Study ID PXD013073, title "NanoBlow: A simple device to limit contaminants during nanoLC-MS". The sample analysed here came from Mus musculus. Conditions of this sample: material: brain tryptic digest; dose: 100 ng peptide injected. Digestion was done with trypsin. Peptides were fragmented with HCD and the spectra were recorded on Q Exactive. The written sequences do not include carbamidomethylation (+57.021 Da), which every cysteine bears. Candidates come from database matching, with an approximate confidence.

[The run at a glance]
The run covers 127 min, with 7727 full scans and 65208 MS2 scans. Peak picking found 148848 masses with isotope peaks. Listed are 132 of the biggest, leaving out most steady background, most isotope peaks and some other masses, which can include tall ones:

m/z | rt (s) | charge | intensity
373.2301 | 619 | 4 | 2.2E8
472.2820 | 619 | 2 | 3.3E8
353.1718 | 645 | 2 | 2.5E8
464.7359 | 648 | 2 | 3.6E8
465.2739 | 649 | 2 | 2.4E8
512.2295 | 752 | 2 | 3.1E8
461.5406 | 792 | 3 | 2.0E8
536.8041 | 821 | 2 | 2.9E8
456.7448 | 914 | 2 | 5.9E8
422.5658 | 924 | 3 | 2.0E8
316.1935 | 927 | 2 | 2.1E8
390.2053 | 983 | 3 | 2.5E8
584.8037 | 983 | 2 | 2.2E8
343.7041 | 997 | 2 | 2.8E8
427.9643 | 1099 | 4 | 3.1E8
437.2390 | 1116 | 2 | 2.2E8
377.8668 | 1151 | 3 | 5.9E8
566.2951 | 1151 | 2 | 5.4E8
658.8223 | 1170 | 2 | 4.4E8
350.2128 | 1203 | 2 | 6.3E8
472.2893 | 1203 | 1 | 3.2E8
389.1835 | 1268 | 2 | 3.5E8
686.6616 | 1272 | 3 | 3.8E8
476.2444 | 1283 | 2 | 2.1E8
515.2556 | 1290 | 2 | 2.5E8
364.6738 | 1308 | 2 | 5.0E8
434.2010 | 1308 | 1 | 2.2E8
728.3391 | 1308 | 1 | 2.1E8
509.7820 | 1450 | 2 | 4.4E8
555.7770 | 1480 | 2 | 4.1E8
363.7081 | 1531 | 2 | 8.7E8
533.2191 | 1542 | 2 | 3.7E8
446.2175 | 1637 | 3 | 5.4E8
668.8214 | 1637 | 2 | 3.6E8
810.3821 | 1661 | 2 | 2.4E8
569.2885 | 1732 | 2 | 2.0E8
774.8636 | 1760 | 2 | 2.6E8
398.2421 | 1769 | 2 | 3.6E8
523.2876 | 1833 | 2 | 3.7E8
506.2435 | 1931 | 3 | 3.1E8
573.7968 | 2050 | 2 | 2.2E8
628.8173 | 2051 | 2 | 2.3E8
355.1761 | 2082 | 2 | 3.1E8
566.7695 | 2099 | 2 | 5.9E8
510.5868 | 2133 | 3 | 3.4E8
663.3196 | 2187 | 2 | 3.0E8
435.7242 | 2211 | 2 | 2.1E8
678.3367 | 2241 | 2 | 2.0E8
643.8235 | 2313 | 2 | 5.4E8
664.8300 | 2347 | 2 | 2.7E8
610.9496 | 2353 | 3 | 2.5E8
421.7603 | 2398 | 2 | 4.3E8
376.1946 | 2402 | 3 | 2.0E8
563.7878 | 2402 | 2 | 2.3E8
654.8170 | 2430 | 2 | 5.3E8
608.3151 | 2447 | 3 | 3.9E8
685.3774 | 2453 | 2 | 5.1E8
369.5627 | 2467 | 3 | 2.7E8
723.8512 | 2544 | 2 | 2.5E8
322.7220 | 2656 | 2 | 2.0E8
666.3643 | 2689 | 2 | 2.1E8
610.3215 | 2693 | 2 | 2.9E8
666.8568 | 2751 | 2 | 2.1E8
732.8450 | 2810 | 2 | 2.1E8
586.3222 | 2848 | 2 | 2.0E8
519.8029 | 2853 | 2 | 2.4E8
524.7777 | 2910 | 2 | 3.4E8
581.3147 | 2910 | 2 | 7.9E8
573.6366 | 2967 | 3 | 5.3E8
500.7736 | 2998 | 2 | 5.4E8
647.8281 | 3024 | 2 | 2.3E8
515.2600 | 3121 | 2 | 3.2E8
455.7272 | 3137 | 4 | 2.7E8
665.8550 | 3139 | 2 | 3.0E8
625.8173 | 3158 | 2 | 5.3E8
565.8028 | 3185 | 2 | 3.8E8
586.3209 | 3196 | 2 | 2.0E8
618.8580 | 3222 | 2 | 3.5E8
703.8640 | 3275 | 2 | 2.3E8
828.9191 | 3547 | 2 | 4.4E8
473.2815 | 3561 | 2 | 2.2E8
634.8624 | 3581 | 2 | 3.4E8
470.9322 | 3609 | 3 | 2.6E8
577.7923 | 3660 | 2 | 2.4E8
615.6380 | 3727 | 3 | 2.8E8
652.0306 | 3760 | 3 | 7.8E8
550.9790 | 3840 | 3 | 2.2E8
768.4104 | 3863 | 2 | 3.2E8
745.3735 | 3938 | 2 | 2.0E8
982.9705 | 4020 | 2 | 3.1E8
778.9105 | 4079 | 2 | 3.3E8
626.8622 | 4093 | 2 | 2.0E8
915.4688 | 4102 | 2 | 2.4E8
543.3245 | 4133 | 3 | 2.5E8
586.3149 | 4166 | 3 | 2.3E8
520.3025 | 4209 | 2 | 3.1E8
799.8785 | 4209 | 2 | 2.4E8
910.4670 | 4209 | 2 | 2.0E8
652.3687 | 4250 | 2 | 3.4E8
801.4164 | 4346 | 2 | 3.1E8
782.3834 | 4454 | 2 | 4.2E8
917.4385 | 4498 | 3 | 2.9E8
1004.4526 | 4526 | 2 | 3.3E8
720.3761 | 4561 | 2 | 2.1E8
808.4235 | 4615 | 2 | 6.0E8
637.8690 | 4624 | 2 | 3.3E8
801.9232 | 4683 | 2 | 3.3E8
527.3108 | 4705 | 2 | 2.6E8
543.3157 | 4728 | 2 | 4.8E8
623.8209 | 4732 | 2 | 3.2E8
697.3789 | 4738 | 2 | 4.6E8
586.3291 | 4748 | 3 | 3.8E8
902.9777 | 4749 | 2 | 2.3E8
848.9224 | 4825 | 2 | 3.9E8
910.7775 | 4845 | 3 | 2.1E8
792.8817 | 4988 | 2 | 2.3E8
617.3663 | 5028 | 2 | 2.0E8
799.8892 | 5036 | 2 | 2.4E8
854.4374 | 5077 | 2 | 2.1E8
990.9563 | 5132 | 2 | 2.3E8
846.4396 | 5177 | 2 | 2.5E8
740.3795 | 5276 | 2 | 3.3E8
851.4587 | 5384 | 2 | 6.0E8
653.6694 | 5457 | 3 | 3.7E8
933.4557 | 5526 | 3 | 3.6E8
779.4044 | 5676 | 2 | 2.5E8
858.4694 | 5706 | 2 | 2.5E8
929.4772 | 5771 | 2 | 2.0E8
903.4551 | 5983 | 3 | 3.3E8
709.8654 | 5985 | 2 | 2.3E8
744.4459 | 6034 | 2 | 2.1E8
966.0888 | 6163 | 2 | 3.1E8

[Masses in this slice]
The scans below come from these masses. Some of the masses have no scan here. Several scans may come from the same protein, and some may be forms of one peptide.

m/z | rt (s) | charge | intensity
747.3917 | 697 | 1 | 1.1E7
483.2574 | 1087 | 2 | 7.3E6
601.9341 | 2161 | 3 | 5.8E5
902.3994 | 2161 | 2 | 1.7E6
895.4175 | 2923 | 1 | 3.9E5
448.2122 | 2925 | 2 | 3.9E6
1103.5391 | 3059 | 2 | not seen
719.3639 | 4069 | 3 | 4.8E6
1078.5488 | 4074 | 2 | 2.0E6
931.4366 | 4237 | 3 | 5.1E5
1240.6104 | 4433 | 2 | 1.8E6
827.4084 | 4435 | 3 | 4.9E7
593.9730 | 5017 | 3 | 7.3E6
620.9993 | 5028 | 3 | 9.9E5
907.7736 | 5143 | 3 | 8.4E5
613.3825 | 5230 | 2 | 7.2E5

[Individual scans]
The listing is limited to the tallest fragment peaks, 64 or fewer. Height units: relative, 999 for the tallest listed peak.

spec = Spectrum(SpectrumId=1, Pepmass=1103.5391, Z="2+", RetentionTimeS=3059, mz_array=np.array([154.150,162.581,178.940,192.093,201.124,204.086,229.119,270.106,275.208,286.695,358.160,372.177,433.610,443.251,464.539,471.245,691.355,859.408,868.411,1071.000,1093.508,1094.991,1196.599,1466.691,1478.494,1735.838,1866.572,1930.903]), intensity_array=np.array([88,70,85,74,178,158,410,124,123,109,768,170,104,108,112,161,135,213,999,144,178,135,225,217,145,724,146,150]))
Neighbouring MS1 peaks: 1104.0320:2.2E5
Peak annotations: 275.21 is y2 | 691.36 is y6 | 1196.60 is y10 | 1466.69 is y13 | 1735.84 is y16 | 868.41 is y16²⁺ | 229.12 is b2 | 358.16 is b3 | 471.25 is b4 | 859.41 is y16-H2O²⁺ | 201.12 is a2 | 443.25 is a4 | 270.11 is int PGD | 372.18 is int EEL
Possible sequences:
1) VEELPGDNGVEFTQDDSVKK: fairly high, 90%

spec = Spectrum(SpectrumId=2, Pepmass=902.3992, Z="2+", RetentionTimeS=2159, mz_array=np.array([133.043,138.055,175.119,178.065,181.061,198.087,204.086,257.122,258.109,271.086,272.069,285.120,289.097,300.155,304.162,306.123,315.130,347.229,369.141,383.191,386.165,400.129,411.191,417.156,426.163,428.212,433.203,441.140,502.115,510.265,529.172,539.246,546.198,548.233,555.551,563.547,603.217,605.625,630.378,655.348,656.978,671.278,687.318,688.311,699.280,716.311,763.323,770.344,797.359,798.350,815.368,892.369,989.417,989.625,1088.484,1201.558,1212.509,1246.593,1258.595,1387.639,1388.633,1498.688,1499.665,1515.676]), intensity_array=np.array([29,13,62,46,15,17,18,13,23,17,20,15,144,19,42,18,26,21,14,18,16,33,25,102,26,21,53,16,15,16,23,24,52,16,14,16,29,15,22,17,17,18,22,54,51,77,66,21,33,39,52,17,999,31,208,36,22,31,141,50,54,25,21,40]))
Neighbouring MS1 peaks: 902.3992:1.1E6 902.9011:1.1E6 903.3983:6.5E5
Peak annotations: 175.12 is y1 | 304.16 is y2 | 433.20 is y3 | 548.23 is y4 | 763.32 is y7 | 892.37 is y8 | 989.42 is y9 | 1088.48 is y10 | 1201.56 is y11 | 1258.60 is y12 | 1387.64 is y13 | 1515.68 is y14 | 289.10 is b2 | 417.16 is b3 | 546.20 is b4 | 603.22 is b5 | 716.31 is b6 | 815.37 is b7 | 1498.69 is y14-NH3 | 271.09 is b2-H2O | 272.07 is b2-NH3 | 400.13 is b3-NH3 | 529.17 is b4-NH3 | 699.28 is b6-NH3 | 797.36 is b7-H2O | 798.35 is b7-NH3 | 133.04 is a1 | 688.31 is a6 | 257.12 is int QQ | 258.11 is int QE | 300.16 is int EGL | 315.13 is int QEG | 383.19 is int VPEG | 386.17 is int QQE | 428.21 is int QEGL | 1388.63 is y13+i
Possible sequences:
1) CQQEGLVPEGSADEER: high, 99%

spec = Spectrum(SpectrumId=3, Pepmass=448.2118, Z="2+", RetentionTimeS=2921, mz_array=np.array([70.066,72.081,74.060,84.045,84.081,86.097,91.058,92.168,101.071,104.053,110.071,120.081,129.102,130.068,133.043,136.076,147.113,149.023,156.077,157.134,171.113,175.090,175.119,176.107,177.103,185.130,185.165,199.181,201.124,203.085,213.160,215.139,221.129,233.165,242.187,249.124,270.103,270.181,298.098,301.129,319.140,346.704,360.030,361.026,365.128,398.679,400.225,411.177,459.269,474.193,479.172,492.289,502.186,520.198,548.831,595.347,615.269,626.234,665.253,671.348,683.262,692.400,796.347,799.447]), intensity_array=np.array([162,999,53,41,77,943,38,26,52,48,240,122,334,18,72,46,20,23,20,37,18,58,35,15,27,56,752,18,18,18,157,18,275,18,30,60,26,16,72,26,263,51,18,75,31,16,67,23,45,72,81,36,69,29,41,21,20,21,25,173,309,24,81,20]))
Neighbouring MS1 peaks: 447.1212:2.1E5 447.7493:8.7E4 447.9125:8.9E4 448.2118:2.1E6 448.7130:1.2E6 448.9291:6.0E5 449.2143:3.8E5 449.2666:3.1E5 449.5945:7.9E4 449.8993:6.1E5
Peak annotations: 365.13 is y2 | 626.23 is y4 | 683.26 is y5 | 796.35 is y6 | 213.16 is b2 | 270.18 is b3 | 185.17 is a2 | 242.19 is a3 | 171.11 is int LG | 319.14 is int GNF | 72.08 is V immonium | 86.10 is L/I immonium | 120.08 is F immonium | 133.04 is C(cam) immonium
Possible sequences:
1) VLGNFWC: fairly high, 90%

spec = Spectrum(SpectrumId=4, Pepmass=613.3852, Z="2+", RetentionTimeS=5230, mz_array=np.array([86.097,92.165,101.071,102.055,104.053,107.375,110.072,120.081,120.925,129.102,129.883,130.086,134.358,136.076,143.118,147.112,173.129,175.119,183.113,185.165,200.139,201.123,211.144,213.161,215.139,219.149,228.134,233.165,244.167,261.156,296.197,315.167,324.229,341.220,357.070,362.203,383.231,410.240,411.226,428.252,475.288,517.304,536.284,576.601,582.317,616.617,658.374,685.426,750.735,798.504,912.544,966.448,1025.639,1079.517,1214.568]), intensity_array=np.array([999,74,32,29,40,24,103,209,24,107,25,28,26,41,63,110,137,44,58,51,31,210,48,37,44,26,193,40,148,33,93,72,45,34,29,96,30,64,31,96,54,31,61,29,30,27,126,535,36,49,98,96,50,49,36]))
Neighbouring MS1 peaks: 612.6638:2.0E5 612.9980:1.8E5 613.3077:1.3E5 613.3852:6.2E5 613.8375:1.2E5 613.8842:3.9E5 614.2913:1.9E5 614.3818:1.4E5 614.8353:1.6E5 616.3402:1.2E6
Peak annotations: 147.11 is y1 | 261.16 is y3 | 362.20 is y4 | 475.29 is y5 | 685.43 is y7 | 798.50 is y8 | 912.54 is y9 | 1025.64 is y10 | 201.12 is b2 | 428.25 is b4 | 129.10 is y1-H2O | 130.09 is y1-NH3 | 183.11 is b2-H2O | 296.20 is b3-H2O | 410.24 is b4-H2O | 411.23 is b4-NH3 | 173.13 is a2 | 200.14 is int LN-CO | 211.14 is int IP | 215.14 is int IT | 228.13 is int LN | 315.17 is int SLN | 324.23 is int IPI | 341.22 is int LNI | 86.10 is L/I immonium
Possible sequences:
1) LSLNIPIITGGK: high, 99%

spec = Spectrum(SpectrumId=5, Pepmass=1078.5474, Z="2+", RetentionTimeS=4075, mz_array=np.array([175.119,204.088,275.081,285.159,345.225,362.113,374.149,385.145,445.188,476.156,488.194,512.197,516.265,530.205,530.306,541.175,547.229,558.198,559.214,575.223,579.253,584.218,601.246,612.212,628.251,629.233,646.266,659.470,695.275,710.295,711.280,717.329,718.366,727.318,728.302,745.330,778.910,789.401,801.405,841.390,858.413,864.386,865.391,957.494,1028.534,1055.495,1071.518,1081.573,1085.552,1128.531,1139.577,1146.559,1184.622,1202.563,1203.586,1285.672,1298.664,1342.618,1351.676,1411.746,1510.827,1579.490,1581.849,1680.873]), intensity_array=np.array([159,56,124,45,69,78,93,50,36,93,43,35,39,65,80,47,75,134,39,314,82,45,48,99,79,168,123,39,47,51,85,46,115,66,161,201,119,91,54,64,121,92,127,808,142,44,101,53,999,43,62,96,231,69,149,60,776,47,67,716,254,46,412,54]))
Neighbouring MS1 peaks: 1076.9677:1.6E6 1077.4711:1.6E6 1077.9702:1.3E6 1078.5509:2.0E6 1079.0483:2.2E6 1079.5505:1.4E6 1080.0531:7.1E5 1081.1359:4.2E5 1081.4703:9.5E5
Peak annotations: 175.12 is y1 | 345.23 is y3 | 530.31 is y5 | 718.37 is y7 | 789.40 is y8 | 957.49 is y10 | 1028.53 is y11 | 1085.55 is y12 | 1184.62 is y13 | 1298.66 is y14 | 1411.75 is y15 | 1510.83 is y16 | 1581.85 is y17 | 362.11 is b3 | 476.16 is b4 | 575.22 is b5 | 646.27 is b6 | 745.33 is b7 | 858.41 is b8 | 1071.52 is b10 | 558.20 is b5-NH3 | 628.25 is b6-H2O | 629.23 is b6-NH3 | 727.32 is b7-H2O | 728.30 is b7-NH3 | 841.39 is b8-NH3 | 547.23 is a5 | 275.08 is int NC | 374.15 is int CNV | 445.19 is int CNVA | 488.19 is int NCNV
Possible sequences:
1) SNCNVAVINVGAPAAGMNAAVR: high, 99%

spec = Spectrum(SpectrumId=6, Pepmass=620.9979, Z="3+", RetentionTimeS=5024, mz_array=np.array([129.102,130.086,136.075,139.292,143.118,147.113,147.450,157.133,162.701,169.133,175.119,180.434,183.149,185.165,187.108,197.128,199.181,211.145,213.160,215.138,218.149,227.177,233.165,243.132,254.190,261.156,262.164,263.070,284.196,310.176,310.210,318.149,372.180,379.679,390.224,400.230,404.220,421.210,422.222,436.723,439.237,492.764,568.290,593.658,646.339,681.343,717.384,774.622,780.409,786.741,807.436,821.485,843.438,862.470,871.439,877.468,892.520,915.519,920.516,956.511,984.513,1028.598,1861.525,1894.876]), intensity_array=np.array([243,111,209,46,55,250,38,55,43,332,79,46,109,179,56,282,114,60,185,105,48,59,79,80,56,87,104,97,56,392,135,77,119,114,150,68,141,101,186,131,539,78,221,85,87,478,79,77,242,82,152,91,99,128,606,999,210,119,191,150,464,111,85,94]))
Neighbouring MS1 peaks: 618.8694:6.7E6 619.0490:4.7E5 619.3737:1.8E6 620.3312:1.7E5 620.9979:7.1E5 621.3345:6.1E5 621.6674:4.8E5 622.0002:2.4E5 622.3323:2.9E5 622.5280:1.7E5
Peak annotations: 147.11 is y1 | 310.18 is y2 | 681.34 is y5 | 780.41 is y6 | 877.47 is y7 | 439.24 is y7²⁺ | 263.07 is b2 | 379.68 is b6²⁺ | 871.44 is b7 | 984.51 is b8 | 492.76 is b8²⁺ | 129.10 is y1-H2O | 130.09 is y1-NH3 | 421.21 is y3-H2O | 807.44 is b7-CH4SO | 920.52 is b8-CH4SO | 843.44 is a7 | 169.13 is int PV-CO | 183.15 is int PL-CO | 185.17 is int VL-CO | 197.13 is int PV | 199.18 is int LI-CO | 211.15 is int PL | 213.16 is int VL | 215.14 is int EL-CO | 227.18 is int LI | 243.13 is int EL | 310.21 is int IPV | 136.08 is Y immonium
Possible sequences:
1) M(ox)DELRPLIPVLEEYK: high, 99%

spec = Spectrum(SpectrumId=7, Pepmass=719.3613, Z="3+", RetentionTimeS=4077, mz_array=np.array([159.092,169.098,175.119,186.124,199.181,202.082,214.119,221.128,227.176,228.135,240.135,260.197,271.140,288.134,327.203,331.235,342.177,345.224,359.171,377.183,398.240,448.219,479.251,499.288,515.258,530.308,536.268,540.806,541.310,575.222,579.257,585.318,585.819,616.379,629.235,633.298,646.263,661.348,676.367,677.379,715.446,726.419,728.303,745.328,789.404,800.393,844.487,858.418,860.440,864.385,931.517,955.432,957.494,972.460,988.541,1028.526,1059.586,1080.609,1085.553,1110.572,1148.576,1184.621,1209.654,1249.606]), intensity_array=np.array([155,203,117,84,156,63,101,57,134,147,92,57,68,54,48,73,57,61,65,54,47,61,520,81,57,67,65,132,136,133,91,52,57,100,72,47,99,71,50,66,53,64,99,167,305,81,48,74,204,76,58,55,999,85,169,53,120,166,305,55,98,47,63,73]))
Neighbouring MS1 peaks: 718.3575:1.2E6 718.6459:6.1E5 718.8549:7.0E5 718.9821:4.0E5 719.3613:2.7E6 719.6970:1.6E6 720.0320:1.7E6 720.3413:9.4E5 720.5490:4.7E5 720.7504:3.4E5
Same neutral mass as scan 5, at another charge and at about the same time. Shared peaks include that scan's y1, y3, y5, y8, y10, y11, y12 and y13.
Peak annotations: 175.12 is y1 | 345.22 is y3 | 530.31 is y5 | 661.35 is y6 | 789.40 is y8 | 860.44 is y9 | 957.49 is y10 | 479.25 is y10²⁺ | 1028.53 is y11 | 1085.55 is y12 | 1184.62 is y13 | 202.08 is b2 | 575.22 is b5 | 646.26 is b6 | 745.33 is b7 | 858.42 is b8 | 972.46 is b9 | 629.24 is b6-NH3 | 728.30 is b7-NH3 | 955.43 is b9-NH3 | 169.10 is int AP | 186.12 is int NV-CO | 214.12 is int NV | 228.14 is int IN | 240.14 is int APA | 271.14 is int NVG | 327.20 is int VIN | 342.18 is int NVGA | 398.24 is int AVIN
Possible sequences:
1) SNCNVAVINVGAPAAGMNAAVR: high, 99%

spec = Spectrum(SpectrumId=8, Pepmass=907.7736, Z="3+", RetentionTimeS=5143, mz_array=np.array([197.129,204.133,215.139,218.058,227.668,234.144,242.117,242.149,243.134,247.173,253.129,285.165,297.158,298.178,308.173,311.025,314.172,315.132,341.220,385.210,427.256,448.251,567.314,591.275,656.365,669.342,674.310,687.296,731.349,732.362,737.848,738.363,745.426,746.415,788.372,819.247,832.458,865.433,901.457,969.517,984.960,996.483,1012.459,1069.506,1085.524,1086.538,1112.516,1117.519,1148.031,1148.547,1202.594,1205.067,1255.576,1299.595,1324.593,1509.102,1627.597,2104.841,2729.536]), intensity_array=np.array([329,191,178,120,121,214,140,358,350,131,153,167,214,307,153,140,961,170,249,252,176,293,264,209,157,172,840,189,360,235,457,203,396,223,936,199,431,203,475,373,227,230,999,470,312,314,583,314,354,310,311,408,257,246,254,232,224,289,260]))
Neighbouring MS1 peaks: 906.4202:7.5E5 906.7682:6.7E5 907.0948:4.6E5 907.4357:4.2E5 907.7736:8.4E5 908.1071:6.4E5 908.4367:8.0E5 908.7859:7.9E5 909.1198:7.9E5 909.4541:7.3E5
Peak annotations: 204.13 is y2 | 448.25 is y4 | 745.43 is y7 | 832.46 is y8 | 969.52 is y9 | 1012.46 is y19²⁺ | 1112.52 is y21²⁺ | 1148.03 is y22²⁺ | 314.17 is b3 | 427.26 is b4 | 567.31 is b6-H2O | 1085.52 is b21-NH3²⁺ | 298.18 is int SPI | 385.21 is int SPIS
Possible sequences:
1) ALELASLGCSSDSYANIHSPISPFGK: fairly high, 90%

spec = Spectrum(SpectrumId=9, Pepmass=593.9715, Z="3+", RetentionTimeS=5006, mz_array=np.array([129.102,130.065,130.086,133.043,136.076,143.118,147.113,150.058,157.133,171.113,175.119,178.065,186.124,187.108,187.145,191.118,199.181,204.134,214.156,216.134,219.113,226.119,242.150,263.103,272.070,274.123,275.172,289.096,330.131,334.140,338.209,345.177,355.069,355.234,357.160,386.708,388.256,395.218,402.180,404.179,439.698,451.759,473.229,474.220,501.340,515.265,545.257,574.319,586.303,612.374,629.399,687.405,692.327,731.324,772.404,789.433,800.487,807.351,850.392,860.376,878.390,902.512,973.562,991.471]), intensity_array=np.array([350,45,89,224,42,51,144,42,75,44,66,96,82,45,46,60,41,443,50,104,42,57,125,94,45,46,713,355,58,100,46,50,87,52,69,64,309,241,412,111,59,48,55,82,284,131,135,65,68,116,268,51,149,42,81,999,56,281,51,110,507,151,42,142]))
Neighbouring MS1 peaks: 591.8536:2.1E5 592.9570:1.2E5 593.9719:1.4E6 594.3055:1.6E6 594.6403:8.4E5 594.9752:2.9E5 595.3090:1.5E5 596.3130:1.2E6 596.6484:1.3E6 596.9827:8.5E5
Peak annotations: 147.11 is y1 | 204.13 is y2 | 275.17 is y3 | 388.26 is y4 | 501.34 is y5 | 629.40 is y6 | 789.43 is y7 | 395.22 is y7²⁺ | 902.51 is y8 | 451.76 is y8²⁺ | 216.13 is b2 | 345.18 is b3 | 474.22 is b4 | 545.26 is b5 | 692.33 is b6 | 807.35 is b7 | 404.18 is b7²⁺ | 878.39 is b8 | 439.70 is b8²⁺ | 991.47 is b9 | 129.10 is y1-H2O | 130.09 is y1-NH3 | 186.12 is y2-H2O | 187.11 is y2-NH3 | 612.37 is y6-NH3 | 772.40 is y7-NH3 | 386.71 is y7-NH3²⁺ | 860.38 is b8-H2O | 850.39 is a8 | 191.12 is int AF-CO | 214.16 is int QL-CO | 219.11 is int AF | 242.15 is int QL | 263.10 is int FD | 274.12 is int IC | 289.10 is int CQ | 330.13 is int EEA | 334.14 is int AFD | 355.23 is int QLI | 402.18 is int ICQ | 515.27 is int ICQL | 133.04 is C(cam) immonium
Possible sequences:
1) SKEEAFDAICQLIAGK: high, 99%

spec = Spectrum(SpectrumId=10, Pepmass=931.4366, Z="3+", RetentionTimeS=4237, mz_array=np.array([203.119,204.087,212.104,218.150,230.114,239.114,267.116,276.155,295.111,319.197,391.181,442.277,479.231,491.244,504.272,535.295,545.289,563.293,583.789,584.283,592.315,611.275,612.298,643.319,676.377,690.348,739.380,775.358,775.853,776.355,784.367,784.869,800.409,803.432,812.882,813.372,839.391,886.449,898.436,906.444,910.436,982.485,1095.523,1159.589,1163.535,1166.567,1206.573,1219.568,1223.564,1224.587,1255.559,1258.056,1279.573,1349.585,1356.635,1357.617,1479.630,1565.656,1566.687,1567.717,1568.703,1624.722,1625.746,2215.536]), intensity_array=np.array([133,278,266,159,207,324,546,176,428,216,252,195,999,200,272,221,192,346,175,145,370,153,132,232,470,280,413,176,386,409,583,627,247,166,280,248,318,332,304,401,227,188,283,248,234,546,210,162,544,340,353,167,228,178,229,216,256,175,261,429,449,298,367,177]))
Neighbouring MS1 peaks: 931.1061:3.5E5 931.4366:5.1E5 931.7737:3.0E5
Peak annotations: 1357.62 is y11 | 1568.70 is y14 | 784.87 is y14²⁺ | 1224.59 is b12 | 839.39 is b17²⁺ | 775.85 is y14-H2O²⁺ | 776.36 is y14-NH3²⁺ | 1206.57 is b12-H2O
Possible sequences:
1) GPVRTPESSPESPGGLESEYSCERGK: very low, 25%

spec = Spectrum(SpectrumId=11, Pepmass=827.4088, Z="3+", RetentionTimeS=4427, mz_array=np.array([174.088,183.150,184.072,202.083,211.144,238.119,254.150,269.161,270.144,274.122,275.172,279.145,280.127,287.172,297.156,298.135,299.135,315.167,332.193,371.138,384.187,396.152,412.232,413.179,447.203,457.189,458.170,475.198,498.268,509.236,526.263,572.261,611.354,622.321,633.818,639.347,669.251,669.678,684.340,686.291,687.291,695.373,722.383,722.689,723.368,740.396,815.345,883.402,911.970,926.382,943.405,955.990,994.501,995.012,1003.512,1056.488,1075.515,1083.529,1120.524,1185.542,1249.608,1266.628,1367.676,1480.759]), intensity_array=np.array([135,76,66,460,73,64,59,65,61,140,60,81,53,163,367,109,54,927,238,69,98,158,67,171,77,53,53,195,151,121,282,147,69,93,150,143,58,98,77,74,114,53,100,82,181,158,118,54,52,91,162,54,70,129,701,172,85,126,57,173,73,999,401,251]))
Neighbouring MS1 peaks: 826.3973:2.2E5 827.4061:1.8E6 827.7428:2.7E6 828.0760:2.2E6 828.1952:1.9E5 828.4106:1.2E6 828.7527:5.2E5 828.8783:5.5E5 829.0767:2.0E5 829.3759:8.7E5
Peak annotations: 275.17 is y2 | 412.23 is y3 | 687.29 is y5 | 815.35 is y6 | 943.41 is y7 | 1056.49 is y8 | 1266.63 is y10 | 633.82 is y10²⁺ | 1367.68 is y11 | 684.34 is y11²⁺ | 1480.76 is y12 | 1003.51 is y18²⁺ | 1083.53 is y19²⁺ | 722.69 is y19³⁺ | 202.08 is b2 | 315.17 is b3 | 475.20 is b4 | 926.38 is y7-NH3 | 1249.61 is y10-NH3 | 994.50 is y18-H2O²⁺ | 184.07 is b2-H2O | 297.16 is b3-H2O | 457.19 is b4-H2O | 458.17 is b4-NH3 | 174.09 is a2 | 287.17 is a3 | 447.20 is a4 | 183.15 is int PL-CO | 211.14 is int PL | 274.12 is int LC | 299.14 is int PSGG | 413.18 is int PSGGN | 526.26 is int PSGGNI | 695.37 is int PLLQQD
Possible sequences:
1) NSLCPSGGNILTPLLQQDCHQK: high, 99%

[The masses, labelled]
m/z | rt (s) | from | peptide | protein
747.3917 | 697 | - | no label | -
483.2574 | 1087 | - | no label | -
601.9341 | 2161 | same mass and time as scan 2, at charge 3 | CQQEGLVPEGSADEER | Fbxo2
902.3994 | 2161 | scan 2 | CQQEGLVPEGSADEER | Fbxo2
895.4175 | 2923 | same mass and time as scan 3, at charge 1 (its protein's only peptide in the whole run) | VLGNFWC | Uncharacterized protein (Q6R5F8) (rests on one peptide)
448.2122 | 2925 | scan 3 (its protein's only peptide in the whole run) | VLGNFWC | Uncharacterized protein (Q6R5F8) (rests on one peptide)
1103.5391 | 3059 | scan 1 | VEELPGDNGVEFTQDDSVKK | Fbxo2
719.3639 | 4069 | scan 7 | SNCNVAVINVGAPAAGMNAAVR | Pfkp
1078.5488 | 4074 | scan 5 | SNCNVAVINVGAPAAGMNAAVR | Pfkp
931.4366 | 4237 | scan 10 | GPVRTPESSPESPGGLESEYSCERGK (only a guess) | -
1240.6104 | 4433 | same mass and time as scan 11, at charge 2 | NSLCPSGGNILTPLLQQDCHQK | Cd81
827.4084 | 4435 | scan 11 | NSLCPSGGNILTPLLQQDCHQK | Cd81
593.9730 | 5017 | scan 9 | SKEEAFDAICQLIAGK | Tppp3
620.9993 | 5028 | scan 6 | M(ox)DELRPLIPVLEEYK | Olfm1
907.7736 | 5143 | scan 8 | ALELASLGCSSDSYANIHSPISPFGK | Rasgrf1
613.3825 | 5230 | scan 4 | LSLNIPIITGGK | Rasgrf1

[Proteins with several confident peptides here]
- Scans 1 and 2: 2 peptides of F-box only protein 2 (Fbxo2, Q80UW2). These scans cover residues 96-111 and 152-171 of its 297 residues.
- Scans 4 and 8: 2 peptides of Ras-specific guanine nucleotide-releasing factor 1 (Rasgrf1, P27671). These scans cover residues 744-781 of its 1262 residues.